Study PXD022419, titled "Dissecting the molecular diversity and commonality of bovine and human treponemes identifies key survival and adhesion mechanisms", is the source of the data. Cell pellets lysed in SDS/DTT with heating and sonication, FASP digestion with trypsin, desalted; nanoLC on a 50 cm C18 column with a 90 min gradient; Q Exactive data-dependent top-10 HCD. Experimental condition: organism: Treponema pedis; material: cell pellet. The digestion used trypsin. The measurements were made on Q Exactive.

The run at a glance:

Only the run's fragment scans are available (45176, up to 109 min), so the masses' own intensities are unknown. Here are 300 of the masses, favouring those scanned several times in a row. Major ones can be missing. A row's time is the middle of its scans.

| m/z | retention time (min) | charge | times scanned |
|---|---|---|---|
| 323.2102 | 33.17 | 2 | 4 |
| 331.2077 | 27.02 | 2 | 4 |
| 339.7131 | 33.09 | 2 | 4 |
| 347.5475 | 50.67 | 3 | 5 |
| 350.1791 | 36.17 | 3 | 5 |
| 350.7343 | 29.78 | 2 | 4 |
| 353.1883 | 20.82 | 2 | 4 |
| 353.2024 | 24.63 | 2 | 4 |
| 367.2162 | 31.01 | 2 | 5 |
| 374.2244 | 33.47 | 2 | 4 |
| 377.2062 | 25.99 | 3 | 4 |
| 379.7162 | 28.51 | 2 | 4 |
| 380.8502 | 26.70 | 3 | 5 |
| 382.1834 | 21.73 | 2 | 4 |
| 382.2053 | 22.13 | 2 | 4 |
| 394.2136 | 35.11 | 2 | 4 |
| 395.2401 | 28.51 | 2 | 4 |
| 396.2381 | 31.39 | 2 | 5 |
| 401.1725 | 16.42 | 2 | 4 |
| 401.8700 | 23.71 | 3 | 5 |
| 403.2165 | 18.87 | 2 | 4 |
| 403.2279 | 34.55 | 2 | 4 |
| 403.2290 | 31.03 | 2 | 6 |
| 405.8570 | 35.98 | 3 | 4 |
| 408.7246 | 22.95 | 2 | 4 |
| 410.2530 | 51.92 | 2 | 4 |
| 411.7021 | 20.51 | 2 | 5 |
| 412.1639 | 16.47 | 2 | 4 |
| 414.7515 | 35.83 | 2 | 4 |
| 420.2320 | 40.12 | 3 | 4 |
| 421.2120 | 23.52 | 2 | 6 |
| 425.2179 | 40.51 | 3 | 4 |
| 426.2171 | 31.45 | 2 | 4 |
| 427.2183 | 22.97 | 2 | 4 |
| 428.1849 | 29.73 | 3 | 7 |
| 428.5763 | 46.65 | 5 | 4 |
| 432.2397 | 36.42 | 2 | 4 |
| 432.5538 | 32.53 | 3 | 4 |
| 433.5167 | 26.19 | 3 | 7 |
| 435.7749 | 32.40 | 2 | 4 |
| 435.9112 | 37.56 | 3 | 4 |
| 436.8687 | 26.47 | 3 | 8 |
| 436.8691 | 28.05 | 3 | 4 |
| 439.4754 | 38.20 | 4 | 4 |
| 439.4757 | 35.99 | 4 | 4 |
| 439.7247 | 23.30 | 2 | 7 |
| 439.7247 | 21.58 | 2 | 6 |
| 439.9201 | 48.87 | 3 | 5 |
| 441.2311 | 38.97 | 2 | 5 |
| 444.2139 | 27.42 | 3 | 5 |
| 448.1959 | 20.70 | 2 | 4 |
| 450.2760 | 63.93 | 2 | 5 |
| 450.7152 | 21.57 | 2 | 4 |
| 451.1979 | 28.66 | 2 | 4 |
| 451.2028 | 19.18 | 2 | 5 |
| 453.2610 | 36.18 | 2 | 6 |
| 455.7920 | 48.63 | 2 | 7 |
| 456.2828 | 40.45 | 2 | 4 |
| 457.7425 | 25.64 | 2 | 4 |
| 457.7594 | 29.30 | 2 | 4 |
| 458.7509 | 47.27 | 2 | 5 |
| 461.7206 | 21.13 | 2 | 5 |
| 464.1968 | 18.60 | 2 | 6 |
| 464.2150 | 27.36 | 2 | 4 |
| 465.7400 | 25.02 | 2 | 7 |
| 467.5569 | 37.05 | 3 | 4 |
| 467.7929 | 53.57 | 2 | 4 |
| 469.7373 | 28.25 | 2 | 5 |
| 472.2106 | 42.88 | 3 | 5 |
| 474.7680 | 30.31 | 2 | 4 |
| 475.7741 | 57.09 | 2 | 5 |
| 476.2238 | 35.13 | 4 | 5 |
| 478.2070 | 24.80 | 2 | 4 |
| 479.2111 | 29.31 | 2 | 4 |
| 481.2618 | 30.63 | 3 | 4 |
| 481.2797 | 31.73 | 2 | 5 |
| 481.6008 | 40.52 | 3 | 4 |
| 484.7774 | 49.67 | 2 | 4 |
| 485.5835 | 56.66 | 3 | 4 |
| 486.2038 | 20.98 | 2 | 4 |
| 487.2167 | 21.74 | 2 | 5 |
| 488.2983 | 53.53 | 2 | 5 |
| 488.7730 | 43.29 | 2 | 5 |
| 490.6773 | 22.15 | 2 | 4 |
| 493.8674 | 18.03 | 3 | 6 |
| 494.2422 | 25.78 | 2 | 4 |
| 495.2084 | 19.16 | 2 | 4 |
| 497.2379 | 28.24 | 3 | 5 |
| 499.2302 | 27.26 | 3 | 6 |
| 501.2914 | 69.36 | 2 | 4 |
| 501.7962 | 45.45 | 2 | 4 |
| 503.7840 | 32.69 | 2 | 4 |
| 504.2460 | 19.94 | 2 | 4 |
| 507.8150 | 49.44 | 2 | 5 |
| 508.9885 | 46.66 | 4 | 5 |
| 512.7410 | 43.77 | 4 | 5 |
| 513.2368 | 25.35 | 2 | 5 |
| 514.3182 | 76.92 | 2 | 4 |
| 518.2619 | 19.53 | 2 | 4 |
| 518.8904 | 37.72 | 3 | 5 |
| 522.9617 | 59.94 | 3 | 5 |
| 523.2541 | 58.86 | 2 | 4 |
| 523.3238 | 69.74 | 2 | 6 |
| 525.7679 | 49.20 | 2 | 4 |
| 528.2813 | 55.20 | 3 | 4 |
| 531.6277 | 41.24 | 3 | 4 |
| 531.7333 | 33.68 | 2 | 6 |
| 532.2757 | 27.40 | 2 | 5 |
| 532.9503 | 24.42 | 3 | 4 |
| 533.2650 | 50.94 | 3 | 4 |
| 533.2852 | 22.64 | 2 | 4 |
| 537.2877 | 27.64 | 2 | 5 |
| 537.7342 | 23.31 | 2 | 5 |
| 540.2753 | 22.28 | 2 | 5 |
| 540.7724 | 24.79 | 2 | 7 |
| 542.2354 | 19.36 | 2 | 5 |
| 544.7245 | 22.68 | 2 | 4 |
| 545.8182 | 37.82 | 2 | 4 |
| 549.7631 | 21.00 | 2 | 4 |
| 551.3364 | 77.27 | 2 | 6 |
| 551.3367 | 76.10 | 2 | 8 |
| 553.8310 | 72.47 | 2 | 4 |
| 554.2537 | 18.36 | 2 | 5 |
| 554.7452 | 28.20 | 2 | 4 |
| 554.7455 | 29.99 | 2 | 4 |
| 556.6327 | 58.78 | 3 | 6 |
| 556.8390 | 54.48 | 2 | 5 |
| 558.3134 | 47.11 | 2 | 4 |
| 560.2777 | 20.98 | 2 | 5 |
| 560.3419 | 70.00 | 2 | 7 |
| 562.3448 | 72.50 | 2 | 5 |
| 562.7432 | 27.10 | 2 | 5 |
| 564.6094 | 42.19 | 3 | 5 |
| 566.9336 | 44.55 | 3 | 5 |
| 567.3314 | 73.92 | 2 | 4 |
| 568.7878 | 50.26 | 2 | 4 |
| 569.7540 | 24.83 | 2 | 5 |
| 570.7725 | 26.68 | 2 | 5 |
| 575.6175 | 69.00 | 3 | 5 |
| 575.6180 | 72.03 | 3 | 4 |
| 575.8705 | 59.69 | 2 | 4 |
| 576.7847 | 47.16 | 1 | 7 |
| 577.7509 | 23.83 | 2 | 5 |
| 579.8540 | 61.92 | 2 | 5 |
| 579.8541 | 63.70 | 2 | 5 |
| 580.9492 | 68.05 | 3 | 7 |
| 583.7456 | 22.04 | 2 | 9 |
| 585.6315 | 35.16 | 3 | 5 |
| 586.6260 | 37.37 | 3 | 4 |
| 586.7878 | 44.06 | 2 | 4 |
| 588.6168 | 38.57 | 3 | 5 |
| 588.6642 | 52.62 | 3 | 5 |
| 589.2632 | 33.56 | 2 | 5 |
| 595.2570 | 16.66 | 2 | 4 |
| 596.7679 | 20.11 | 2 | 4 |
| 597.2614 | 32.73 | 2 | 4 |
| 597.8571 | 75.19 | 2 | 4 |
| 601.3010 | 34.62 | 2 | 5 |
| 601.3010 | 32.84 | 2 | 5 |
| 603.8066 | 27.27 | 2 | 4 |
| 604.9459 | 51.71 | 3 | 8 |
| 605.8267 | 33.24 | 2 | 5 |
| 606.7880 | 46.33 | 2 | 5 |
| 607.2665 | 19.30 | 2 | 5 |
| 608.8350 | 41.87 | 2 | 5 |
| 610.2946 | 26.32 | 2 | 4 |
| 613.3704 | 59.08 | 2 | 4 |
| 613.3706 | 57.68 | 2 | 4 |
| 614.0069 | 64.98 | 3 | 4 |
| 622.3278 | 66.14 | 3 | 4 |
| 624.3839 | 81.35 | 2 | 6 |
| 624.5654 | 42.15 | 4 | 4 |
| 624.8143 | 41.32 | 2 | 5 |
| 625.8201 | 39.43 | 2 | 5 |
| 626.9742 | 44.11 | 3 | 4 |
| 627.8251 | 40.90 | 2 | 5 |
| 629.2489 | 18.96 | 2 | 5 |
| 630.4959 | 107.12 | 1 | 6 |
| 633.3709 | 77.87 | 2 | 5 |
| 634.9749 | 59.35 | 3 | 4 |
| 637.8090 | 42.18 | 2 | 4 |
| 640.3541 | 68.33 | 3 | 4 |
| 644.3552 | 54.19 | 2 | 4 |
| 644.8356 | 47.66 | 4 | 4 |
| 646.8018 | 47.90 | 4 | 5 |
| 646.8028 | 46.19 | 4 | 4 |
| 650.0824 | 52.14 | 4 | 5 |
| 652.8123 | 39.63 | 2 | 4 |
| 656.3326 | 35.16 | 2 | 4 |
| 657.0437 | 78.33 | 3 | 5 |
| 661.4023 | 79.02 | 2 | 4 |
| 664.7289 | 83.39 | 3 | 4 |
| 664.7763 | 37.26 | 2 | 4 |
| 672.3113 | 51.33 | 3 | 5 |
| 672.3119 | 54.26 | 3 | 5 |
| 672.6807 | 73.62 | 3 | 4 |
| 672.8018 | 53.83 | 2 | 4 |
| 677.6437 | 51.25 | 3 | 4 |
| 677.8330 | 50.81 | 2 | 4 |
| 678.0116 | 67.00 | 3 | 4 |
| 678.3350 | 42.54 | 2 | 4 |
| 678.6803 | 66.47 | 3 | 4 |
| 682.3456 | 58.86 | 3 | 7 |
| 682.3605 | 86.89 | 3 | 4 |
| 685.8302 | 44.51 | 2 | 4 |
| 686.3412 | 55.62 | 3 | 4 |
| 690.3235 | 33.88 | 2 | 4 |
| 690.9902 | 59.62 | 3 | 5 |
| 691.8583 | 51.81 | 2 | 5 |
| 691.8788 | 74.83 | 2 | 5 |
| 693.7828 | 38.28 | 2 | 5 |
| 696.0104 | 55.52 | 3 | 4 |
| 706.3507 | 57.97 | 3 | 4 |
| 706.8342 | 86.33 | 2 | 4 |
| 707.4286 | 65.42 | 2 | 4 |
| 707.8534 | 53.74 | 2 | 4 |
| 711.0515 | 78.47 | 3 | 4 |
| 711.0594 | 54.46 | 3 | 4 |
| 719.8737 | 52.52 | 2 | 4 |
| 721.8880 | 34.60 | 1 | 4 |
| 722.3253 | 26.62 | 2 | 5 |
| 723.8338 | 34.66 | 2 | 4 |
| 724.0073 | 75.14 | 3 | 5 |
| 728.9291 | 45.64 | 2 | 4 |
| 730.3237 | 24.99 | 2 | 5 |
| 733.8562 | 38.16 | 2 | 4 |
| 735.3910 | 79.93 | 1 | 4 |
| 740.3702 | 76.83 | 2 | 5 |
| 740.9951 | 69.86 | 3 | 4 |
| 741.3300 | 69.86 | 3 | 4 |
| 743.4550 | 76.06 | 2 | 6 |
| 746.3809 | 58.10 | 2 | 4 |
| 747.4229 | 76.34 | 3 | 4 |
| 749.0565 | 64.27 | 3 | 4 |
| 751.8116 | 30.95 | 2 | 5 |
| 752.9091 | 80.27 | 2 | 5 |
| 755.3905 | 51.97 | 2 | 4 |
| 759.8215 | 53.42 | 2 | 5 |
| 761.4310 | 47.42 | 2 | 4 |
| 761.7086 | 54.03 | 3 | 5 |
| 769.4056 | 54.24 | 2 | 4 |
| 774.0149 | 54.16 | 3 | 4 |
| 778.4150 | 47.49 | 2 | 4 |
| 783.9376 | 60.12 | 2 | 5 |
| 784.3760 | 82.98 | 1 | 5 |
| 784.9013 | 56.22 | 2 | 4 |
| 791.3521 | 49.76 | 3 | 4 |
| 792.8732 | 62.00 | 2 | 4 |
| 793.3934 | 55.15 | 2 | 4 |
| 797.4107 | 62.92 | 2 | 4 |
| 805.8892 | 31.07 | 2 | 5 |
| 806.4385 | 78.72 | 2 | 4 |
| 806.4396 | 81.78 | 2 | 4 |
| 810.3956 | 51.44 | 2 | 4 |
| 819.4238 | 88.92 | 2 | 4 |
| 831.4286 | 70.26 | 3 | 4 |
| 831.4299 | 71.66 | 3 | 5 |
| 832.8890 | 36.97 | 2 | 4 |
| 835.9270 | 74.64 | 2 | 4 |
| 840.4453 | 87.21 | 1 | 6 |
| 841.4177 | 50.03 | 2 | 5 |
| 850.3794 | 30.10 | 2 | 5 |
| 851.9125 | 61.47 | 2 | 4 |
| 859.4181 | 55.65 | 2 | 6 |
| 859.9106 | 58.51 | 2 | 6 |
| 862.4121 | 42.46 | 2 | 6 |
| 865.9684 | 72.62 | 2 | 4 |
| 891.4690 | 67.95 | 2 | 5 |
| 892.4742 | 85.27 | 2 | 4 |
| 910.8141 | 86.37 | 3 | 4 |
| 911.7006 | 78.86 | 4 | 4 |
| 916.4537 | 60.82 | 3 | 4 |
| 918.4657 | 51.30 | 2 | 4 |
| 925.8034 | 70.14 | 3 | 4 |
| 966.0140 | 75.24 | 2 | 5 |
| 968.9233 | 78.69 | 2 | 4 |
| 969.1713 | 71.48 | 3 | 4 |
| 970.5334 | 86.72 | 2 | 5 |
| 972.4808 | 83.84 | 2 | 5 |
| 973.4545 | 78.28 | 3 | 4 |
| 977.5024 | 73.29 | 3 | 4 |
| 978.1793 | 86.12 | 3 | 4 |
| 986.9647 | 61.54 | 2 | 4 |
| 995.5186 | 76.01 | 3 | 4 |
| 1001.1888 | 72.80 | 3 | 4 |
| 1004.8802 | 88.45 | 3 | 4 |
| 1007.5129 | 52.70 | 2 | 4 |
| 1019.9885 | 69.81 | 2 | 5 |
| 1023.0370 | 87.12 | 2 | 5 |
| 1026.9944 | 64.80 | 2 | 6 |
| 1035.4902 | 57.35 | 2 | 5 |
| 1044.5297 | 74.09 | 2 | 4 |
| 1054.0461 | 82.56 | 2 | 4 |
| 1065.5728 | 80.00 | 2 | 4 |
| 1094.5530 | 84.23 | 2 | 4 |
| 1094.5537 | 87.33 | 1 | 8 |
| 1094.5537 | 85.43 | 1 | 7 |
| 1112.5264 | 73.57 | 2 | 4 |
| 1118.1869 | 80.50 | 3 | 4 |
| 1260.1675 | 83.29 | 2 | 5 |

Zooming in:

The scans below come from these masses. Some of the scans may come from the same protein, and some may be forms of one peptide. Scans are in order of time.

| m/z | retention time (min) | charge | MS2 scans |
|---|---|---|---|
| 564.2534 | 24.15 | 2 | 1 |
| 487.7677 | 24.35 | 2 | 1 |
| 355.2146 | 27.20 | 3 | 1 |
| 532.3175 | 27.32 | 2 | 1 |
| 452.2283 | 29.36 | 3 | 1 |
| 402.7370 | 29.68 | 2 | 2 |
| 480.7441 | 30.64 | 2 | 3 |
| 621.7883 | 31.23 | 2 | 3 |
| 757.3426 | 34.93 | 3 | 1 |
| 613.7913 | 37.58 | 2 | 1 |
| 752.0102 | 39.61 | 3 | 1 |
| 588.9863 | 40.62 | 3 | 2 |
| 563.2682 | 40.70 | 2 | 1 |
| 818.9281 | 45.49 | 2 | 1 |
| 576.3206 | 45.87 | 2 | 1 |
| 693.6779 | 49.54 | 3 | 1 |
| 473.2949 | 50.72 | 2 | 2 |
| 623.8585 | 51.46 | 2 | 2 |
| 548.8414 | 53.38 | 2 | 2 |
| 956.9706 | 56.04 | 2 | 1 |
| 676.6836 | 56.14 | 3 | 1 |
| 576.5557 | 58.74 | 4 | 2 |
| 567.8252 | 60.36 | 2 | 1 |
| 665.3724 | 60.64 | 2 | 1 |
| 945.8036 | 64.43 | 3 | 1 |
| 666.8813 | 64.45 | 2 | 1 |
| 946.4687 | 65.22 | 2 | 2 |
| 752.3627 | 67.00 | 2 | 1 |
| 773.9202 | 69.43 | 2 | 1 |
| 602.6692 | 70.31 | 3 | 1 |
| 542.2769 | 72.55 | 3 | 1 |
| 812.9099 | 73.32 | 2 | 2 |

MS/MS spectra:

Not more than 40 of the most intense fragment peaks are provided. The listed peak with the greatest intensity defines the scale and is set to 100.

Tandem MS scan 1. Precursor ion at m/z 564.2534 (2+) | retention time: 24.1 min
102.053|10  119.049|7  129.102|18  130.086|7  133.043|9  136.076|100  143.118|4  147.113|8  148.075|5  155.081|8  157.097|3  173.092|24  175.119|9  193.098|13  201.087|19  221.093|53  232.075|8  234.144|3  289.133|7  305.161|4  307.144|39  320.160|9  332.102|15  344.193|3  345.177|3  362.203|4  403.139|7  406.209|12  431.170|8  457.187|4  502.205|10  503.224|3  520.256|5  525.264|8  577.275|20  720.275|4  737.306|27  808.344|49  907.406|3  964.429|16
Ranking:
1) YGVAC(+57.02)GNVC(+57.02)K	0.99
Protein: Betaine reductase complex component B subunitgamma (TPE_0062, S5ZRD6, Treponema pedis)
Assignments: 147.113 [y1] | 307.144 [y2] | 406.209 [y3] | 520.256 [y4] | 577.275 [y5] | 737.306 [y6] | 808.344 [y7] | 907.406 [y8] | 964.429 [y9] | 221.093 [b2] | 320.160 [b3] | 129.102 [y1-H2O] | 130.086 [y1-NH3] | 289.133 [y2-H2O] | 503.224 [y4-NH3] | 720.275 [y6-NH3] | 193.098 [a2] | 157.097 [int GV] | 232.075 [int AC(+57.02)] | 332.102 [int C(+57.02)GN] | 403.139 [int AC(+57.02)GN] | 431.170 [int C(+57.02)GNV] | 133.043 [imm(C(cam))] | 136.076 [imm(Y)]

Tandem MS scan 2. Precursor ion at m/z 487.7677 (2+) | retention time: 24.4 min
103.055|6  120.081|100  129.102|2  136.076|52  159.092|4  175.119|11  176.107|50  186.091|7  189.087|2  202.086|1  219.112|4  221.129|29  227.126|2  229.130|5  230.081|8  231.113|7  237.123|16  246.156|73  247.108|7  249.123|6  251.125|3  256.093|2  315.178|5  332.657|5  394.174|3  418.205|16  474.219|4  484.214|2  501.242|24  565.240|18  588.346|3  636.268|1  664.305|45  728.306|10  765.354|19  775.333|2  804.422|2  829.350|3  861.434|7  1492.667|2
Ranking:
1) IGSEVSGAVR	0.90
Protein: Uncharacterized protein (TPE_0884, S5ZTA8, Treponema pedis)
Assignments: 175.119 [y1] | 588.346 [y6] | 804.422 [y8] | 861.434 [y9]
Further peaks fit a co-eluting peptide: FTYM(+15.99)GDAR [z=2] - 246.156 [y2] | 249.123 [b2] | 418.205 [y4] | 565.240 [y5] | 728.306 [y6] | 829.350 [y7]

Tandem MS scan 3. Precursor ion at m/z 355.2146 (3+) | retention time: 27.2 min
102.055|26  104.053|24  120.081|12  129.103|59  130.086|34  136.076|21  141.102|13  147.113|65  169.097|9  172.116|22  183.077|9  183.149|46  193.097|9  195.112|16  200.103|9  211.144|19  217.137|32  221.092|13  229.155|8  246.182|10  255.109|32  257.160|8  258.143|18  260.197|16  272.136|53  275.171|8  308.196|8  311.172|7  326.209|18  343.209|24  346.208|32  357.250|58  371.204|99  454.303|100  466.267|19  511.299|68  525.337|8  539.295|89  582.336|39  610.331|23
Ranking:
1) DRVPAAPPIK	0.99
Protein: Betaine reductase complex component B subunitgamma (TPE_0062, S5ZRD6, Treponema pedis)
Assignments: 147.113 [y1] | 260.197 [y2] | 357.250 [y3] | 454.303 [y4] | 525.337 [y5] | 272.136 [b2] | 371.204 [b3] | 539.295 [b5] | 610.331 [b6] | 129.103 [y1-H2O] | 130.086 [y1-NH3] | 255.109 [b2-NH3] | 343.209 [a3] | 511.299 [a5] | 582.336 [a6] | 141.102 [int PA-CO] | 169.097 [int PA] | 183.149 [int PI-CO] | 195.112 [int PP] | 211.144 [int PI] | 308.196 [int PPI]

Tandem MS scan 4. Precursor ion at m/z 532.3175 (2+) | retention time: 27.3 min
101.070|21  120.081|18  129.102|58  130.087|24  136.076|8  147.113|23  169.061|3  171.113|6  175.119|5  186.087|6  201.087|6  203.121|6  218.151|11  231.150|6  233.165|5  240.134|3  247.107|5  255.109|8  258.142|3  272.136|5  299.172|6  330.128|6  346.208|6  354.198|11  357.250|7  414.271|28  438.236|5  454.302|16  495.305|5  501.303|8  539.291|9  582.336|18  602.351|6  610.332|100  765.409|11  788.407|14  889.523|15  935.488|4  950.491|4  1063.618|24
Same neutral mass as scan 3, at another charge and at about the same time. The peaks in common include scan 3's b2, b5, b6, y1, y3 and y4.
Ranking:
1) DRVPAAPPIK	0.99
Protein: Betaine reductase complex component B subunitgamma (TPE_0062, S5ZRD6, Treponema pedis)
Assignments: 147.113 [y1] | 357.250 [y3] | 454.302 [y4] | 272.136 [b2] | 539.291 [b5] | 610.332 [b6] | 354.198 [b7 2+] | 129.102 [y1-H2O] | 130.087 [y1-NH3] | 255.109 [b2-NH3] | 582.336 [a6] | 240.134 [int PAA]

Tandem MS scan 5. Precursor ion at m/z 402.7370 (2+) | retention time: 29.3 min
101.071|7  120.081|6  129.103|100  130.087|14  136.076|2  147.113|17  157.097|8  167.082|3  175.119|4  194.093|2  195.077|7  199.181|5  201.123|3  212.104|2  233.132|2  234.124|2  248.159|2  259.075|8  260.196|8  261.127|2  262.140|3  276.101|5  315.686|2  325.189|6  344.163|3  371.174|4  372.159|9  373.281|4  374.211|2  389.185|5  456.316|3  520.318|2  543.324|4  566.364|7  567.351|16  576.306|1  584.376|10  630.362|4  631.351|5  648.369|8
Ranking:
1) GVQM(+15.99)LIK	0.99
Protein: Betaine reductase complex component B subunitgamma (TPE_0062, S5ZRD6, Treponema pedis)
Assignments: 147.113 [y1] | 260.196 [y2] | 373.281 [y3] | 520.318 [y4] | 648.369 [y5] | 157.097 [b2] | 130.087 [y1-NH3] | 456.316 [y4-CH4SO] | 584.376 [y5-CH4SO] | 631.351 [y5-NH3] | 129.103 [a2] | 233.132 [int M(+15.99)L-CO] | 261.127 [int M(+15.99)L] | 276.101 [int QM(+15.99)] | 374.211 [int M(+15.99)LI] | 389.185 [int QM(+15.99)L] | 101.071 [imm(Q)]

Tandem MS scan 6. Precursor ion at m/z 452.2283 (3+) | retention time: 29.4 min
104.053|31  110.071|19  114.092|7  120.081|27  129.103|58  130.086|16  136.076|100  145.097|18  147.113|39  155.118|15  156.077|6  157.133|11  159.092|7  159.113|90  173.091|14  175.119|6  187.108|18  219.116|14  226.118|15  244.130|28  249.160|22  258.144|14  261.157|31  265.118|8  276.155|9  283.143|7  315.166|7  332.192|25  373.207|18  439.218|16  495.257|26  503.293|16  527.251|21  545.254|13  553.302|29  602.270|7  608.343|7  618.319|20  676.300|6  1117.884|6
Ranking:
1) KDTEAMALYANK	0.99
Protein: Betaine reductase complex component B subunitgamma (TPE_0062, S5ZRD6, Treponema pedis)
Assignments: 147.113 [y1] | 261.157 [y2] | 332.192 [y3] | 495.257 [y4] | 608.343 [y5] | 244.130 [b2] | 173.091 [b3 2+] | 545.254 [b5] | 676.300 [b6] | 129.103 [y1-H2O] | 130.086 [y1-NH3] | 315.166 [y3-NH3] | 226.118 [b2-H2O] | 527.251 [b5-H2O] | 104.053 [imm(M)] | 136.076 [imm(Y)]

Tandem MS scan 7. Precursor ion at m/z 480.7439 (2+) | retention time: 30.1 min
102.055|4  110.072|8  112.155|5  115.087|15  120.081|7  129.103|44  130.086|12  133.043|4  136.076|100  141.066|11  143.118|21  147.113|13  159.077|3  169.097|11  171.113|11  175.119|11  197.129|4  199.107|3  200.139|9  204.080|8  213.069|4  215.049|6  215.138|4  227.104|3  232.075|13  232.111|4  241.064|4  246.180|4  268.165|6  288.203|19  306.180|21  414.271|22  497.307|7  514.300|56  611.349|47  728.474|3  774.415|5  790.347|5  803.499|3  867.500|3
Ranking:
1) ADYPPEIR	0.99
Protein: Betaine reductase complex component B subunitgamma (TPE_0062, S5ZRD6, Treponema pedis)
Assignments: 175.119 [y1] | 288.203 [y2] | 514.300 [y4] | 611.349 [y5] | 306.180 [y5 2+] | 774.415 [y6] | 159.077 [a2] | 199.107 [int PE-CO] | 227.104 [int PE] | 102.055 [imm(E)] | 136.076 [imm(Y)]

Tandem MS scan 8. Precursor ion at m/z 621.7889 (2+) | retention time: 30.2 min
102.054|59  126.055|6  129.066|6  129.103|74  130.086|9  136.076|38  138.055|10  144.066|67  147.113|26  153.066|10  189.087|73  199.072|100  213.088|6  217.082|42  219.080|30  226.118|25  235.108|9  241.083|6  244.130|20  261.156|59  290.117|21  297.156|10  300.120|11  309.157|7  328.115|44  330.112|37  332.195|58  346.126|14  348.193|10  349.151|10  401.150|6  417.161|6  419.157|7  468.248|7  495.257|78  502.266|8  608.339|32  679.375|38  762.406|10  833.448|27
Against scan 6, this peptide measures about 112.10 Da lighter. Recurring here: scan 6's y1, y2, y3, y4 and y5.
Ranking:
1) DTEAM(+15.99)ALYANK	0.99
Protein: Betaine reductase complex component B subunitgamma (TPE_0062, S5ZRD6, Treponema pedis)
Assignments: 147.113 [y1] | 261.156 [y2] | 332.195 [y3] | 495.257 [y4] | 608.339 [y5] | 679.375 [y6] | 217.082 [b2] | 346.126 [b3] | 417.161 [b4] | 129.103 [y1-H2O] | 130.086 [y1-NH3] | 244.130 [y2-NH3] | 833.448 [y8-CH4SO] | 199.072 [b2-H2O] | 328.115 [b3-H2O] | 189.087 [a2] | 219.080 [int AM(+15.99)] | 235.108 [int YA] | 290.117 [int AM(+15.99)A] | 348.193 [int ALY] | 349.151 [int YAN] | 419.157 [int EAM(+15.99)A] | 102.054 [imm(E)] | 136.076 [imm(Y)]

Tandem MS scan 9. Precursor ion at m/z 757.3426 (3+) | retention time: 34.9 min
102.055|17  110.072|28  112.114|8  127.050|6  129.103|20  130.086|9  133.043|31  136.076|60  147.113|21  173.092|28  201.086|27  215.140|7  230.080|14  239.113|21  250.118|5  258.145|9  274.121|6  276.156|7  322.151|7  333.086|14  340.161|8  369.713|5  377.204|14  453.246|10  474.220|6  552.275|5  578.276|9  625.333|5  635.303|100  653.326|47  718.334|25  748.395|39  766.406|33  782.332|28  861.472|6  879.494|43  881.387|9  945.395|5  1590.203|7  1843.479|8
Ranking:
1) AEITHTIIC(+57.02)GDNYM(+15.99)GSNTEK	0.99
Protein: Betaine reductase complex component B subunitgamma (TPE_0062, S5ZRD6, Treponema pedis)
Assignments: 147.113 [y1] | 276.156 [y2] | 377.204 [y3] | 578.276 [y5] | 635.303 [y6] | 782.332 [y7] | 945.395 [y8] | 201.086 [b2] | 552.275 [b5] | 653.326 [b6] | 766.406 [b7] | 879.494 [b8] | 129.103 [y1-H2O] | 130.086 [y1-NH3] | 258.145 [y2-H2O] | 474.220 [y4-NH3] | 718.334 [y7-CH4SO] | 748.395 [b7-H2O] | 861.472 [b8-H2O] | 881.387 [b16-H2O 2+] | 173.092 [a2] | 625.333 [a6] | 215.140 [int IT] | 239.113 [int TH] | 274.121 [int IC(+57.02)] | 322.151 [int THT-H2O] | 333.086 [int C(+57.02)GD] | 340.161 [int THT] | 453.246 [int ITHT] | 102.055 [imm(E)] | 110.072 [imm(H)] | 133.043 [imm(C(cam))] | 136.076 [imm(Y)]

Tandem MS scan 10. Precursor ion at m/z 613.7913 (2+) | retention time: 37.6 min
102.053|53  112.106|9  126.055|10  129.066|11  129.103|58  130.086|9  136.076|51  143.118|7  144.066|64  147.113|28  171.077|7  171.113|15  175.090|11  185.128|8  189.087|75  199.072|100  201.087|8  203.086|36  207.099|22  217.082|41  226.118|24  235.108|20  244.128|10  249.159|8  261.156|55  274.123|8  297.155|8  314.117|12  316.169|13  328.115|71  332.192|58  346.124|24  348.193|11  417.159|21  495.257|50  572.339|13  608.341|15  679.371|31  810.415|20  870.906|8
Against scan 8, the neutral mass is about 16.00 Da lighter. The peaks in common include that scan's b3, b4, y1, y2, y3, y4, y5 and y6.
Ranking:
1) DTEAMALYANK	0.99
Protein: Betaine reductase complex component B subunitgamma (TPE_0062, S5ZRD6, Treponema pedis)
Assignments: 147.113 [y1] | 261.156 [y2] | 332.192 [y3] | 495.257 [y4] | 608.341 [y5] | 679.371 [y6] | 810.415 [y7] | 217.082 [b2] | 346.124 [b3] | 417.159 [b4] | 129.103 [y1-H2O] | 130.086 [y1-NH3] | 244.128 [y2-NH3] | 199.072 [b2-H2O] | 328.115 [b3-H2O] | 189.087 [a2] | 175.090 [int AM-CO] | 185.128 [int AL] | 201.087 [int EA] | 203.086 [int AM] | 235.108 [int YA] | 274.123 [int AMA] | 316.169 [int MAL] | 348.193 [int ALY] | 136.076 [imm(Y)]

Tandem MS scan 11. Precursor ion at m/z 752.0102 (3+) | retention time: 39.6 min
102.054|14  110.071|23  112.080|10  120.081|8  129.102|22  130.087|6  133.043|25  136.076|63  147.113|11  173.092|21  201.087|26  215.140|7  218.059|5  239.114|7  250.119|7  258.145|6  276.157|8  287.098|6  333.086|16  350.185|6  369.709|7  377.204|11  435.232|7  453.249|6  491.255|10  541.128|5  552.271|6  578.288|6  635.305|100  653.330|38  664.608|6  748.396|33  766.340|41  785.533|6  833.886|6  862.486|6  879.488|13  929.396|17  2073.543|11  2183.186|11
Compared with scan 9, the neutral mass is about 16.00 Da lighter. The peaks in common include that scan's b5, b6, b8, y1, y2, y3, y5 and y6. Moved by the same mass: scan 9's y7 to 766.340, y8 to 929.396.
Ranking:
1) AEITHTIIC(+57.02)GDNYMGSNTEK	0.99
Protein: Betaine reductase complex component B subunitgamma (TPE_0062, S5ZRD6, Treponema pedis)
Assignments: 147.113 [y1] | 276.157 [y2] | 377.204 [y3] | 491.255 [y4] | 578.288 [y5] | 635.305 [y6] | 766.340 [y7] | 929.396 [y8] | 201.087 [b2] | 552.271 [b5] | 653.330 [b6] | 879.488 [b8] | 129.102 [y1-H2O] | 130.087 [y1-NH3] | 258.145 [y2-H2O] | 748.396 [b7-H2O] | 173.092 [a2] | 215.140 [int IT] | 218.059 [int C(+57.02)G] | 239.114 [int TH] | 287.098 [int GDN] | 333.086 [int C(+57.02)GD] | 453.249 [int ITHT] | 102.054 [imm(E)] | 110.071 [imm(H)] | 133.043 [imm(C(cam))] | 136.076 [imm(Y)]

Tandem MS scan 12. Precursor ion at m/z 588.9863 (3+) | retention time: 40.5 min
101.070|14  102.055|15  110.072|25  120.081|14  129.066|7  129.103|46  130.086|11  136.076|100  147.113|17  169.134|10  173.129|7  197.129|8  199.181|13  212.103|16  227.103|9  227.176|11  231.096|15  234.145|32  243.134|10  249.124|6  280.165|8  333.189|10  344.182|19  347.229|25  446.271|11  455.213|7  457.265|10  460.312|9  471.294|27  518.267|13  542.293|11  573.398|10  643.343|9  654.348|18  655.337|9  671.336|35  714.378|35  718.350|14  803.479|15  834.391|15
Ranking:
1) KLNGEEYQTELIISK	0.99
Protein: Betaine reductase complex component B subunitgamma (TPE_0062, S5ZRD6, Treponema pedis)
Assignments: 147.113 [y1] | 234.145 [y2] | 347.229 [y3] | 460.312 [y4] | 573.398 [y5] | 542.293 [b5] | 671.336 [b6] | 834.391 [b7] | 129.103 [y1-H2O] | 130.086 [y1-NH3] | 643.343 [a6] | 199.181 [int LI-CO] | 227.176 [int LI] | 231.096 [int TE] | 243.134 [int EL] | 344.182 [int TEL] | 457.265 [int TELI] | 101.070 [imm(Q)] | 102.055 [imm(E)] | 136.076 [imm(Y)]

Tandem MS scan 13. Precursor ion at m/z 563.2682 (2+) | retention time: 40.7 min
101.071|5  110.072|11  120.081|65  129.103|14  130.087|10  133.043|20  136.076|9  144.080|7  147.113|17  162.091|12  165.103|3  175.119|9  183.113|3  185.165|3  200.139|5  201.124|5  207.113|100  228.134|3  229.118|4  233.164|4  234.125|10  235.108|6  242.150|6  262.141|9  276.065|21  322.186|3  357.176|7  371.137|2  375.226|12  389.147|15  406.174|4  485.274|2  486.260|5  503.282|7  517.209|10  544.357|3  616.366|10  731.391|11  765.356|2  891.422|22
Ranking:
1) SFC(+57.02)DLQLDK	0.99
Protein: Uncharacterized protein (TPE_0884, S5ZTA8, Treponema pedis)
Assignments: 147.113 [y1] | 262.141 [y2] | 375.226 [y3] | 503.282 [y4] | 616.366 [y5] | 731.391 [y6] | 891.422 [y7] | 235.108 [b2] | 129.103 [y1-H2O] | 130.087 [y1-NH3] | 485.274 [y4-H2O] | 486.260 [y4-NH3] | 207.113 [a2] | 201.124 [int DL-CO] | 229.118 [int DL] | 242.150 [int LQ] | 276.065 [int C(+57.02)D] | 357.176 [int DLQ] | 389.147 [int C(+57.02)DL] | 517.209 [int C(+57.02)DLQ] | 101.071 [imm(Q)] | 120.081 [imm(F)] | 133.043 [imm(C(cam))]

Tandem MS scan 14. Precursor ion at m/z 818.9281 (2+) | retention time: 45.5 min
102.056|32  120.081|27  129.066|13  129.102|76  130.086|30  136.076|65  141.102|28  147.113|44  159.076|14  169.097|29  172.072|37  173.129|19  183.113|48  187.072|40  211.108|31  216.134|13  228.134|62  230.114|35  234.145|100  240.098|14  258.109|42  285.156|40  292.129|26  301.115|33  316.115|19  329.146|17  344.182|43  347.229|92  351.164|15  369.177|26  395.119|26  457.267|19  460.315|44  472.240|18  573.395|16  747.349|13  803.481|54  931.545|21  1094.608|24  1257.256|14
Compared with scan 12, the neutral mass is about 128.10 Da lighter. Recurring here: scan 12's y1, y2, y3, y4 and y5.
Ranking:
1) LNGEEYQTELIISK	0.99
Protein: Betaine reductase complex component B subunitgamma (TPE_0062, S5ZRD6, Treponema pedis)
Assignments: 147.113 [y1] | 234.145 [y2] | 347.229 [y3] | 460.315 [y4] | 573.395 [y5] | 803.481 [y7] | 931.545 [y8] | 1094.608 [y9] | 228.134 [b2] | 285.156 [b3] | 129.102 [y1-H2O] | 130.086 [y1-NH3] | 216.134 [y2-H2O] | 457.267 [y8-H2O 2+] | 211.108 [b2-NH3] | 159.076 [int GE-CO] | 172.072 [int NG] | 187.072 [int GE] | 230.114 [int QT] | 292.129 [int YQ] | 301.115 [int NGE] | 316.115 [int GEE] | 344.182 [int TEL] | 472.240 [int QTEL] | 102.056 [imm(E)] | 136.076 [imm(Y)]

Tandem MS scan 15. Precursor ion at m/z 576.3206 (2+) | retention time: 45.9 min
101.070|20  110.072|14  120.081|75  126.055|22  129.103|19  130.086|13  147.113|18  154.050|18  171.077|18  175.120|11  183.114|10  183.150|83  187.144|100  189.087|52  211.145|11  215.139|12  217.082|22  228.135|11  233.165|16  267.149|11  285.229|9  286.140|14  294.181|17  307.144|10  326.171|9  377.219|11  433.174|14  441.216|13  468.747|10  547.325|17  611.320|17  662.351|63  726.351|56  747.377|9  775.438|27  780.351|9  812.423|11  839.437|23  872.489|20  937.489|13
Ranking:
1) TLSTFDQLVK	0.60
2) none of these	0.40
Protein: Uncharacterized protein (TPE_0884, S5ZTA8, Treponema pedis), if the peptide is right
Assignments: 147.113 [y1] | 937.489 [y8] | 215.139 [b2] | 129.103 [y1-H2O] | 130.086 [y1-NH3] | 187.144 [a2] | 101.070 [imm(Q)] | 120.081 [imm(F)]
Further peaks fit a co-eluting peptide: SEPIDGLM(+15.99)FK [z=2] - 217.082 [b2] | 294.181 [y2] | 441.216 [y3] | 611.320 [y5] | 726.351 [y6] | 839.437 [y7]

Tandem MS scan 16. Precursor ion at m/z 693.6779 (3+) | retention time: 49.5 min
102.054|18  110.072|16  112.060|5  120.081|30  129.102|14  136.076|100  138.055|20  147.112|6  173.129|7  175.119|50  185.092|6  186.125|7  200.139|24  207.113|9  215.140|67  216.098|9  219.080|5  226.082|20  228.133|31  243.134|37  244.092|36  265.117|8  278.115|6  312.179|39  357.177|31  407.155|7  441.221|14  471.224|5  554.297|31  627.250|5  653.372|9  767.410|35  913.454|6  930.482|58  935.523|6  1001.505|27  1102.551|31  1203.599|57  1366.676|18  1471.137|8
Ranking:
1) IENLNEYTTAYNVLEHR	0.99
Protein: Uncharacterized protein (TPE_0884, S5ZTA8, Treponema pedis)
Assignments: 175.119 [y1] | 312.179 [y2] | 441.221 [y3] | 554.297 [y4] | 653.372 [y5] | 767.410 [y6] | 930.482 [y7] | 1001.505 [y8] | 1102.551 [y9] | 1203.599 [y10] | 1366.676 [y11] | 243.134 [b2] | 357.177 [b3] | 913.454 [y7-NH3] | 215.140 [a2] | 200.139 [int NL-CO] | 216.098 [int EN-CO] | 226.082 [int EN-H2O] | 228.133 [int NL] | 244.092 [int EN] | 265.117 [int YT] | 278.115 [int YN] | 407.155 [int NEY] | 102.054 [imm(E)] | 110.072 [imm(H)] | 136.076 [imm(Y)]

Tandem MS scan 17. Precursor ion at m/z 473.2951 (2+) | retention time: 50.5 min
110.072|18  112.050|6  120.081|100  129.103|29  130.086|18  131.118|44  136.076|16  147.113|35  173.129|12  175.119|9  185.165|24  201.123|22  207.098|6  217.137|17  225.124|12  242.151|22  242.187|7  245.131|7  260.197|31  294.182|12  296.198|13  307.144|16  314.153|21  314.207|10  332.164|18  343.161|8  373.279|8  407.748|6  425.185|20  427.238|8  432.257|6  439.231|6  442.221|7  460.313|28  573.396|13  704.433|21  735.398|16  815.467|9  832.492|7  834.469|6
Ranking:
1) IQMISLLK	0.99
Protein: Uncharacterized protein (TPE_0884, S5ZTA8, Treponema pedis)
Assignments: 147.113 [y1] | 260.197 [y2] | 373.279 [y3] | 460.313 [y4] | 573.396 [y5] | 704.433 [y6] | 832.492 [y7] | 242.151 [b2] | 129.103 [y1-H2O] | 130.086 [y1-NH3] | 242.187 [y2-H2O] | 815.467 [y7-NH3] | 407.748 [y7-H2O 2+] | 225.124 [b2-NH3] | 296.198 [int ISL-H2O] | 314.153 [int MIS-H2O] | 314.207 [int ISL] | 332.164 [int MIS]

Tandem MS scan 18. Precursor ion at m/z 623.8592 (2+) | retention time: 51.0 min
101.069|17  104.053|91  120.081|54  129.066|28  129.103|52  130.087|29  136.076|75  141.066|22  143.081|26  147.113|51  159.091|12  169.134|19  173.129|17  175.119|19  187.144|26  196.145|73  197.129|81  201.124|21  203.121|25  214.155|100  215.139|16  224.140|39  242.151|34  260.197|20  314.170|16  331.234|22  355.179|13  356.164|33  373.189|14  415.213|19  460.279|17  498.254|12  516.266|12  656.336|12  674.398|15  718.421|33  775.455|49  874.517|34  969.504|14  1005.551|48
Ranking:
1) QLMVTTLEAIK	0.99
Protein: Uncharacterized protein (TPE_0884, S5ZTA8, Treponema pedis)
Assignments: 147.113 [y1] | 260.197 [y2] | 331.234 [y3] | 460.279 [y4] | 674.398 [y6] | 775.455 [y7] | 874.517 [y8] | 1005.551 [y9] | 242.151 [b2] | 373.189 [b3] | 129.103 [y1-H2O] | 130.087 [y1-NH3] | 224.140 [b2-H2O] | 355.179 [b3-H2O] | 356.164 [b3-NH3] | 656.336 [b6-H2O] | 969.504 [b9-H2O] | 101.069 [a1] | 214.155 [a2] | 173.129 [int VT-CO] | 187.144 [int TL-CO] | 197.129 [int TL-H2O] | 201.124 [int VT] | 215.139 [int TL] | 314.170 [int LEA] | 104.053 [imm(M)]

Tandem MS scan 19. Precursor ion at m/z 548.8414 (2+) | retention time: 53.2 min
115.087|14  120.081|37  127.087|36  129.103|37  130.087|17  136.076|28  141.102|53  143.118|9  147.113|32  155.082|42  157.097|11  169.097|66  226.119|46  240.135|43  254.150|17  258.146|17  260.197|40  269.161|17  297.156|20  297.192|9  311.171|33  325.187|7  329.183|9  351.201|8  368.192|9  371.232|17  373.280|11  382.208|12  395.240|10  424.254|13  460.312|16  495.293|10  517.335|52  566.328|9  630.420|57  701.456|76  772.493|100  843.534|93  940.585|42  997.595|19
Ranking:
1) VGPAAAIGSILK	0.99
Protein: Betaine reductase complex component B subunitgamma (TPE_0062, S5ZRD6, Treponema pedis)
Assignments: 147.113 [y1] | 260.197 [y2] | 373.280 [y3] | 460.312 [y4] | 517.335 [y5] | 630.420 [y6] | 701.456 [y7] | 772.493 [y8] | 843.534 [y9] | 940.585 [y10] | 997.595 [y11] | 157.097 [b2] | 254.150 [b3] | 325.187 [b4] | 130.087 [y1-NH3] | 129.103 [a2] | 297.192 [a4] | 127.087 [int GP-CO] | 141.102 [int PA-CO] | 155.082 [int GP] | 169.097 [int PA] | 226.119 [int GPA] | 240.135 [int PAA] | 258.146 [int IGS] | 297.156 [int GPAA] | 311.171 [int PAAA] | 329.183 [int AIGS] | 371.232 [int IGSI] | 424.254 [int PAAAI]

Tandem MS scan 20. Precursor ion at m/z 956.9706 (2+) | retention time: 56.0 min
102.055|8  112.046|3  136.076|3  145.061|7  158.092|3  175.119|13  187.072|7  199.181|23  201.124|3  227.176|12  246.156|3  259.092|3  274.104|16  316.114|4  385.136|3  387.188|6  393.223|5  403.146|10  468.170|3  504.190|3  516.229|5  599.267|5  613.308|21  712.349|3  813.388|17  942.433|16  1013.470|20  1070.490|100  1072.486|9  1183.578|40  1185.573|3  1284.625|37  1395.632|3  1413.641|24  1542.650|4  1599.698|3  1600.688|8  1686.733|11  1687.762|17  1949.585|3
Ranking:
1) ILSGEETLGAEAEGYFAR	0.99
Protein: Betaine reductase complex component B subunitgamma (TPE_0062, S5ZRD6, Treponema pedis)
Assignments: 175.119 [y1] | 246.156 [y2] | 393.223 [y3] | 613.308 [y5] | 813.388 [y7] | 942.433 [y8] | 1013.470 [y9] | 1070.490 [y10] | 1183.578 [y11] | 1284.625 [y12] | 227.176 [b2] | 158.092 [y1-NH3] | 712.349 [b7-H2O] | 199.181 [a2] | 145.061 [int SG] | 187.072 [int GE] | 201.124 [int LS] | 259.092 [int EE] | 274.104 [int SGE] | 316.114 [int GEE] | 387.188 [int LSGE] | 403.146 [int SGEE] | 102.055 [imm(E)] | 136.076 [imm(Y)]

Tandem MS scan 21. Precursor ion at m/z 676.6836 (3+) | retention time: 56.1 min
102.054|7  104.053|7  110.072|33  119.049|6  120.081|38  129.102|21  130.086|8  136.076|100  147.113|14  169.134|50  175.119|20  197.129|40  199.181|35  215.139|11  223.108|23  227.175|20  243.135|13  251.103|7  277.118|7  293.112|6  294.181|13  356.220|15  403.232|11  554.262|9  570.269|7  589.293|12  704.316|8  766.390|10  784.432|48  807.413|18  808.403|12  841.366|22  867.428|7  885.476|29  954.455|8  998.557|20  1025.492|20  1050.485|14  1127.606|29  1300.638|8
Ranking:
1) VPVITSMHIENPGVEMFK	0.90
Protein: Betaine reductase complex component B subunitgamma (TPE_0062, S5ZRD6, Treponema pedis)
Assignments: 147.113 [y1] | 294.181 [y2] | 554.262 [y4] | 807.413 [y7] | 1050.485 [y9] | 1300.638 [y11] | 197.129 [b2] | 129.102 [y1-H2O] | 130.086 [y1-NH3] | 169.134 [a2] | 102.054 [imm(E)] | 104.053 [imm(M)] | 110.072 [imm(H)] | 120.081 [imm(F)]
Further peaks fit a co-eluting peptide: IIEITPNGIIDR [z=2] - 175.119 [y1] | 227.175 [b2] | 356.220 [b3] | 403.232 [y3] | 784.432 [y7] | 885.476 [y8] | 998.557 [y9] | 1127.606 [y10]

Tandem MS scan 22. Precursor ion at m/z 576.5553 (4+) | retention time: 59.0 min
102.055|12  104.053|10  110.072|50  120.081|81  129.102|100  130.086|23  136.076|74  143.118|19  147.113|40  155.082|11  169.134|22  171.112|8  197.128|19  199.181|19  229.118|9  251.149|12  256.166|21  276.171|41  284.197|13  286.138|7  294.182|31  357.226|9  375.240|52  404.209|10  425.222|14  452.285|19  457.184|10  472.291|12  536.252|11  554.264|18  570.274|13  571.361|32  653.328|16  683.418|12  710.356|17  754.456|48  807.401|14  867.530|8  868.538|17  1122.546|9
Compared with scan 21, this peptide measures about 275.16 Da heavier. Recurring here: scan 21's y1, y2, y4 and y7. Shifted by that mass: that scan's b2 to 472.291 (b4 here).
Ranking:
1) FKVPVITSMHIENPGVEMFK	0.99
Protein: Betaine reductase complex component B subunitgamma (TPE_0062, S5ZRD6, Treponema pedis)
Assignments: 147.113 [y1] | 294.182 [y2] | 425.222 [y3] | 554.264 [y4] | 653.328 [y5] | 710.356 [y6] | 807.401 [y7] | 404.209 [y7 2+] | 276.171 [b2] | 375.240 [b3] | 472.291 [b4] | 571.361 [b5] | 129.102 [y1-H2O] | 130.086 [y1-NH3] | 536.252 [y4-H2O] | 357.226 [b3-H2O] | 155.082 [int PG] | 169.134 [int VP-CO] | 197.128 [int VP] | 229.118 [int VE] | 251.149 [int HI] | 286.138 [int GVE] | 457.184 [int TSMH] | 102.055 [imm(E)] | 104.053 [imm(M)] | 110.072 [imm(H)] | 120.081 [imm(F)]

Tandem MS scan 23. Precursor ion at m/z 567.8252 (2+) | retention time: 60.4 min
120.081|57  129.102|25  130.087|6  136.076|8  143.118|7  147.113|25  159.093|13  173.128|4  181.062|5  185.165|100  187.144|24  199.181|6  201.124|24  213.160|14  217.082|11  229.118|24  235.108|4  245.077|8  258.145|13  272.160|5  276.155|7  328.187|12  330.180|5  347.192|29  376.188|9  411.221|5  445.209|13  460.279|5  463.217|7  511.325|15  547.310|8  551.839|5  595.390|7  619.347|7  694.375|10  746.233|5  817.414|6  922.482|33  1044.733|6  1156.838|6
Ranking:
1) VIDLFSLAEK	0.99
Protein: Uncharacterized protein (TPE_0884, S5ZTA8, Treponema pedis)
Assignments: 147.113 [y1] | 276.155 [y2] | 347.192 [y3] | 460.279 [y4] | 547.310 [y5] | 694.375 [y6] | 922.482 [y8] | 213.160 [b2] | 328.187 [b3] | 129.102 [y1-H2O] | 130.087 [y1-NH3] | 258.145 [y2-H2O] | 185.165 [a2] | 173.128 [int SL-CO] | 201.124 [int SL] | 229.118 [int ID] | 235.108 [int FS] | 272.160 [int SLA] | 376.188 [int DLF] | 463.217 [int DLFS] | 120.081 [imm(F)]

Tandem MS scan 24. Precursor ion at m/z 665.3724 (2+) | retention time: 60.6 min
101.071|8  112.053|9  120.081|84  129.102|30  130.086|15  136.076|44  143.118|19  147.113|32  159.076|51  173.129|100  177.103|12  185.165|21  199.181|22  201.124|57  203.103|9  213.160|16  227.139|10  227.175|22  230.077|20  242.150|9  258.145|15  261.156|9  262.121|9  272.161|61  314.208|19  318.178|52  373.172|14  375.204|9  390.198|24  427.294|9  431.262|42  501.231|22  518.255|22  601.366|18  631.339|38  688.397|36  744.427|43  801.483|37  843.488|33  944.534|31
Ranking:
1) SIDNVLSGIIGGGK	0.99
Protein: Uncharacterized protein (TPE_0884, S5ZTA8, Treponema pedis)
Assignments: 147.113 [y1] | 261.156 [y3] | 318.178 [y4] | 431.262 [y5] | 601.366 [y7] | 688.397 [y8] | 801.483 [y9] | 201.124 [b2] | 129.102 [y1-H2O] | 130.086 [y1-NH3] | 173.129 [a2] | 258.145 [int LSG]
Further peaks fit a co-eluting peptide: TGLLTVLLQNEK [z=2] - 159.076 [b2] | 272.161 [b3] | 390.198 [y3] | 518.255 [y4] | 631.339 [y5] | 744.427 [y6] | 843.488 [y7]

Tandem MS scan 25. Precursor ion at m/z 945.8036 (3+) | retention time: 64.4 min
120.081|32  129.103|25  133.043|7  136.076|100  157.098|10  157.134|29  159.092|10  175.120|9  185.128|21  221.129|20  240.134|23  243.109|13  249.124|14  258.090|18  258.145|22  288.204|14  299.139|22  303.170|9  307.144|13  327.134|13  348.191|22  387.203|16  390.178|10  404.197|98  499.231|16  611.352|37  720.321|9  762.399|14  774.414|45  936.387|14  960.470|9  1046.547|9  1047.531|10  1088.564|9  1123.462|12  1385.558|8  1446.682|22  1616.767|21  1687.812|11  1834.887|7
Ranking:
1) AIYYVNQFFAGIGGEDKADYPPEIR as its M+2 isotope	0.99
Protein: Betaine reductase complex component B subunitgamma (TPE_0062, S5ZRD6, Treponema pedis)
Assignments: 175.120 [y1] | 288.204 [y2] | 611.352 [y5] | 774.414 [y6] | 960.470 [y8] | 1088.564 [y9] | 1446.682 [y13] | 1616.767 [y15] | 1687.812 [y16] | 1834.887 [y17] | 185.128 [b2] | 348.191 [b3] | 157.134 [a2] | 243.109 [int NQ] | 299.139 [int YY-CO] | 327.134 [int YY] | 390.178 [int NQF] | 120.081 [imm(F)] | 136.076 [imm(Y)]

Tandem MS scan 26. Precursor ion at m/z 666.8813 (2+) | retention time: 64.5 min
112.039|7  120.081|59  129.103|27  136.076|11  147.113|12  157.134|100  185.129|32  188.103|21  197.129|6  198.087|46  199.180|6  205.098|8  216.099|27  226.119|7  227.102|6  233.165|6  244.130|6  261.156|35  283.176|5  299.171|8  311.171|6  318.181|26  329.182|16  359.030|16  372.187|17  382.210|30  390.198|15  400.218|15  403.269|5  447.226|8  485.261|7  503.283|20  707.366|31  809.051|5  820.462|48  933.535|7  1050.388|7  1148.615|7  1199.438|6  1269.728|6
Ranking:
1) AINTILGFLENK	0.99
Protein: Betaine reductase complex component B subunitgamma (TPE_0062, S5ZRD6, Treponema pedis)
Assignments: 147.113 [y1] | 261.156 [y2] | 390.198 [y3] | 503.283 [y4] | 707.366 [y6] | 820.462 [y7] | 933.535 [y8] | 1148.615 [y10] | 185.129 [b2] | 299.171 [b3] | 400.218 [b4] | 129.103 [y1-H2O] | 244.130 [y2-NH3] | 372.187 [y3-H2O] | 382.210 [b4-H2O] | 157.134 [a2] | 188.103 [int NT-CO] | 198.087 [int NT-H2O] | 205.098 [int GF] | 216.099 [int NT] | 311.171 [int INT-H2O] | 318.181 [int LGF] | 329.182 [int INT] | 447.226 [int GFLE] | 120.081 [imm(F)]

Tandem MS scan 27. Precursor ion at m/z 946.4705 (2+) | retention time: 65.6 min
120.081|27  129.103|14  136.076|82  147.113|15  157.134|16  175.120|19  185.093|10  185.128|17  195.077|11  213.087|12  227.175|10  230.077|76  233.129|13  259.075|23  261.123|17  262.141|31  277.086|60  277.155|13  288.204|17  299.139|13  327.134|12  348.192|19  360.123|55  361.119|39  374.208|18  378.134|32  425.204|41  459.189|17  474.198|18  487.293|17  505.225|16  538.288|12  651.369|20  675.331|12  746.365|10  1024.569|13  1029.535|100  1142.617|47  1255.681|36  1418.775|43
Ranking:
1) AIYYVNQFFAGIGGEDK	0.90
Protein: Betaine reductase complex component B subunitgamma (TPE_0062, S5ZRD6, Treponema pedis)
Assignments: 147.113 [y1] | 262.141 [y2] | 505.225 [y5] | 675.331 [y7] | 746.365 [y8] | 185.128 [b2] | 348.192 [b3] | 129.103 [y1-H2O] | 157.134 [a2] | 120.081 [imm(F)] | 136.076 [imm(Y)]
Further peaks fit a co-eluting peptide: M(+15.99)ETVFENPYILIYDK [z=2] - 277.086 [b2] | 378.134 [b3] | 425.204 [y3] | 538.288 [y4] | 651.369 [y5] | 1024.569 [y8]

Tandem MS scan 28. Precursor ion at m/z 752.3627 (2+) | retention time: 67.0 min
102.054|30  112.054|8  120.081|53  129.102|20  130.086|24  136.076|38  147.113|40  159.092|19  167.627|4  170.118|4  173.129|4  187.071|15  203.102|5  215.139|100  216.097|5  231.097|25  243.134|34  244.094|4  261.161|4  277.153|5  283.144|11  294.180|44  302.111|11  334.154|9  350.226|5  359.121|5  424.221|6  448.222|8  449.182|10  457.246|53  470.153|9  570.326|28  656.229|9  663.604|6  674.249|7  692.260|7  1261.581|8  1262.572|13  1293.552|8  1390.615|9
Ranking:
1) IEGGEDWFIYFK	0.99
Protein: Uncharacterized protein (TPE_0884, S5ZTA8, Treponema pedis)
Assignments: 147.113 [y1] | 294.180 [y2] | 457.246 [y3] | 570.326 [y4] | 1261.581 [y10] | 1390.615 [y11] | 243.134 [b2] | 129.102 [y1-H2O] | 130.086 [y1-NH3] | 277.153 [y2-NH3] | 215.139 [a2] | 187.071 [int EG] | 244.094 [int EGG] | 261.161 [int FI] | 302.111 [int DW] | 334.154 [int WF] | 359.121 [int GGED] | 424.221 [int FIY] | 449.182 [int DWF] | 102.054 [imm(E)] | 120.081 [imm(F)] | 136.076 [imm(Y)] | 159.092 [imm(W)]

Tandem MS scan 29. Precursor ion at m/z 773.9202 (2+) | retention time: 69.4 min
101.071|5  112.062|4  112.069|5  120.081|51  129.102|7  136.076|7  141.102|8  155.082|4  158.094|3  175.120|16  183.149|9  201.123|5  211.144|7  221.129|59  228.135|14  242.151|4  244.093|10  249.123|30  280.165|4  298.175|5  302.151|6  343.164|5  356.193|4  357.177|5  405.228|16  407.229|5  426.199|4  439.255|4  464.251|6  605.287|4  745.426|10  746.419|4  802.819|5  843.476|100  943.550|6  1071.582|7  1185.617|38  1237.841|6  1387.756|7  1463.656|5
Ranking:
1) TFINEVPLLDMVR	0.99
Protein: Uncharacterized protein (TPE_0884, S5ZTA8, Treponema pedis)
Assignments: 175.120 [y1] | 405.228 [y3] | 746.419 [y6] | 843.476 [y7] | 1071.582 [y9] | 1185.617 [y10] | 249.123 [b2] | 605.287 [b5] | 158.094 [y1-NH3] | 221.129 [a2] | 183.149 [int PL-CO] | 211.144 [int PL] | 228.135 [int IN] | 244.093 [int NE] | 357.177 [int INE] | 439.255 [int EVPL] | 120.081 [imm(F)]

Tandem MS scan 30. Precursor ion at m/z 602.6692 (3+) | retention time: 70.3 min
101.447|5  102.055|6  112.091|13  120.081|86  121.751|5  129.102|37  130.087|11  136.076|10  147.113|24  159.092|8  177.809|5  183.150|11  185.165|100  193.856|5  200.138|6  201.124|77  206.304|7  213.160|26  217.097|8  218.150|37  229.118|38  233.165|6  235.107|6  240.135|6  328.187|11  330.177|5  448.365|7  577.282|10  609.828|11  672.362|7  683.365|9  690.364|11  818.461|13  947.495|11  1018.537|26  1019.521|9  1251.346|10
Against scan 23, the neutral mass is about 671.35 Da heavier. Shared peaks include that scan's b2, b3 and y1. Moved by the same mass: that scan's y2 to 947.495 (y8 here), y3 to 1018.537 (y9 here).
Ranking:
1) VIDLFSLAEKLETEAK	0.99
Protein: Uncharacterized protein (TPE_0884, S5ZTA8, Treponema pedis)
Assignments: 147.113 [y1] | 218.150 [y2] | 577.282 [y5] | 690.364 [y6] | 818.461 [y7] | 947.495 [y8] | 1018.537 [y9] | 609.828 [y11 2+] | 683.365 [y12 2+] | 213.160 [b2] | 328.187 [b3] | 129.102 [y1-H2O] | 130.087 [y1-NH3] | 200.138 [y2-H2O] | 201.124 [y2-NH3] | 672.362 [y6-H2O] | 185.165 [a2] | 217.097 [int FS-H2O] | 229.118 [int ID] | 235.107 [int FS] | 102.055 [imm(E)] | 120.081 [imm(F)]

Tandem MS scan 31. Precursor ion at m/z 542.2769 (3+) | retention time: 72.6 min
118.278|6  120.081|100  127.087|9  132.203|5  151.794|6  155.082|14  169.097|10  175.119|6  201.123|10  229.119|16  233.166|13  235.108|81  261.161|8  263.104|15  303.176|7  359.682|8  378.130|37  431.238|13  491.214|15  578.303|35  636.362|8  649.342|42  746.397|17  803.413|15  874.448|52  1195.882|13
Ranking:
1) DFDIFIAGPAFQAGR	0.99
Protein: Betaine reductase complex component B subunitgamma (TPE_0062, S5ZRD6, Treponema pedis)
Assignments: 175.119 [y1] | 303.176 [y3] | 431.238 [y4] | 578.303 [y5] | 649.342 [y6] | 746.397 [y7] | 803.413 [y8] | 874.448 [y9] | 263.104 [b2] | 378.130 [b3] | 491.214 [b4] | 235.108 [a2] | 127.087 [int GP-CO] | 155.082 [int GP] | 169.097 [int PA] | 201.123 [int DI-CO] | 229.119 [int DI] | 233.166 [int IF-CO] | 261.161 [int IF] | 120.081 [imm(F)]

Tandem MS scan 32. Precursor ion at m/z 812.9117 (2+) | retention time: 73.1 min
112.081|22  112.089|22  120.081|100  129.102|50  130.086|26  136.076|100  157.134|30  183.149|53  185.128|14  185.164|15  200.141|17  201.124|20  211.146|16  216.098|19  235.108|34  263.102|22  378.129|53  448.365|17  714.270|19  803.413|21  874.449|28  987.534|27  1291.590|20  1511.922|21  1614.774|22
The same neutral mass as scan 31, at another charge. Shared peaks include scan 31's b2, b3, y8 and y9.
Ranking:
1) DFDIFIAGPAFQAGR	0.90
Protein: Betaine reductase complex component B subunitgamma (TPE_0062, S5ZRD6, Treponema pedis)
Assignments: 803.413 [y8] | 874.449 [y9] | 987.534 [y10] | 263.102 [b2] | 378.129 [b3] | 235.108 [a2] | 120.081 [imm(F)]

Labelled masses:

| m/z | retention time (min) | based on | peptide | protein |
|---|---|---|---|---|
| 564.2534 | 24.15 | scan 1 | YGVAC(+57.02)GNVC(+57.02)K | Betaine reductase complex component B subunitgamma (S5ZRD6) |
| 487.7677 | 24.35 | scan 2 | IGSEVSGAVR | Uncharacterized protein (S5ZTA8) |
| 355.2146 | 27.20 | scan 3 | DRVPAAPPIK | Betaine reductase complex component B subunitgamma (S5ZRD6) |
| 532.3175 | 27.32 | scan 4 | DRVPAAPPIK | Betaine reductase complex component B subunitgamma (S5ZRD6) |
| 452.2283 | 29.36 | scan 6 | KDTEAMALYANK | Betaine reductase complex component B subunitgamma (S5ZRD6) |
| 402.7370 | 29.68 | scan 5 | GVQM(+15.99)LIK | Betaine reductase complex component B subunitgamma (S5ZRD6) |
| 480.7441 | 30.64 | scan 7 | ADYPPEIR | Betaine reductase complex component B subunitgamma (S5ZRD6) |
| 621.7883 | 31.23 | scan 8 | DTEAM(+15.99)ALYANK | Betaine reductase complex component B subunitgamma (S5ZRD6) |
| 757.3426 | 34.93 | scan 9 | AEITHTIIC(+57.02)GDNYM(+15.99)GSNTEK | Betaine reductase complex component B subunitgamma (S5ZRD6) |
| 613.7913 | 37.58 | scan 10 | DTEAMALYANK | Betaine reductase complex component B subunitgamma (S5ZRD6) |
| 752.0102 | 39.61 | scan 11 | AEITHTIIC(+57.02)GDNYMGSNTEK | Betaine reductase complex component B subunitgamma (S5ZRD6) |
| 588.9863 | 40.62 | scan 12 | KLNGEEYQTELIISK | Betaine reductase complex component B subunitgamma (S5ZRD6) |
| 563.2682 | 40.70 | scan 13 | SFC(+57.02)DLQLDK | Uncharacterized protein (S5ZTA8) |
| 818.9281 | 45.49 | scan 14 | LNGEEYQTELIISK | Betaine reductase complex component B subunitgamma (S5ZRD6) |
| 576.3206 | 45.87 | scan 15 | TLSTFDQLVK (uncertain) | Uncharacterized protein (S5ZTA8), if the peptide is right |
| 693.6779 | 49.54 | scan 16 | IENLNEYTTAYNVLEHR | Uncharacterized protein (S5ZTA8) |
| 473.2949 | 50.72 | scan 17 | IQMISLLK | Uncharacterized protein (S5ZTA8) |
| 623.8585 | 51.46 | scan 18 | QLMVTTLEAIK | Uncharacterized protein (S5ZTA8) |
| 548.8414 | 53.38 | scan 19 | VGPAAAIGSILK | Betaine reductase complex component B subunitgamma (S5ZRD6) |
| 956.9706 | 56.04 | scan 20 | ILSGEETLGAEAEGYFAR | Betaine reductase complex component B subunitgamma (S5ZRD6) |
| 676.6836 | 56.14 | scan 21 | VPVITSMHIENPGVEMFK | Betaine reductase complex component B subunitgamma (S5ZRD6) |
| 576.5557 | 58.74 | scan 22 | FKVPVITSMHIENPGVEMFK | Betaine reductase complex component B subunitgamma (S5ZRD6) |
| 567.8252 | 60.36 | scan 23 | VIDLFSLAEK | Uncharacterized protein (S5ZTA8) |
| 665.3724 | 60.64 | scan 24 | SIDNVLSGIIGGGK | Uncharacterized protein (S5ZTA8) |
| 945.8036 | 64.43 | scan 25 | AIYYVNQFFAGIGGEDKADYPPEIR as its M+2 isotope | Betaine reductase complex component B subunitgamma (S5ZRD6) |
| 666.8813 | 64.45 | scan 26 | AINTILGFLENK | Betaine reductase complex component B subunitgamma (S5ZRD6) |
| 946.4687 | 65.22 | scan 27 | AIYYVNQFFAGIGGEDK | Betaine reductase complex component B subunitgamma (S5ZRD6) |
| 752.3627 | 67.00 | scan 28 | IEGGEDWFIYFK | Uncharacterized protein (S5ZTA8) |
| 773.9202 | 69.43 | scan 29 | TFINEVPLLDMVR | Uncharacterized protein (S5ZTA8) |
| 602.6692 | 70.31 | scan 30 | VIDLFSLAEKLETEAK | Uncharacterized protein (S5ZTA8) |
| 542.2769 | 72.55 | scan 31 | DFDIFIAGPAFQAGR | Betaine reductase complex component B subunitgamma (S5ZRD6) |
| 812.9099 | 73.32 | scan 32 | DFDIFIAGPAFQAGR | Betaine reductase complex component B subunitgamma (S5ZRD6) |

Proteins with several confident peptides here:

- Scans 1, 3, 4, 5, 6, 7, 8, 9, 10, 11, 12, 14, 19, 20, 21, 22, 25, 26, 27, 31 and 32: 17 peptides of Betaine reductase complex component B subunitgamma (TPE_0062, S5ZRD6, Treponema pedis). These scans cover residues 4-28, 32-100, 106-125, 142-171, 189-210 and 212-221 of its 347 residues.
- Scans 2, 13, 16, 17, 18, 23, 24, 28, 29 and 30: 10 peptides of Uncharacterized protein (TPE_0884, S5ZTA8, Treponema pedis). These scans cover residues 171-180, 214-222, 303-315, 328-339, 364-371, 429-445, 496-520 and 555-570 of its 570 residues. Scan 15 may belong here too.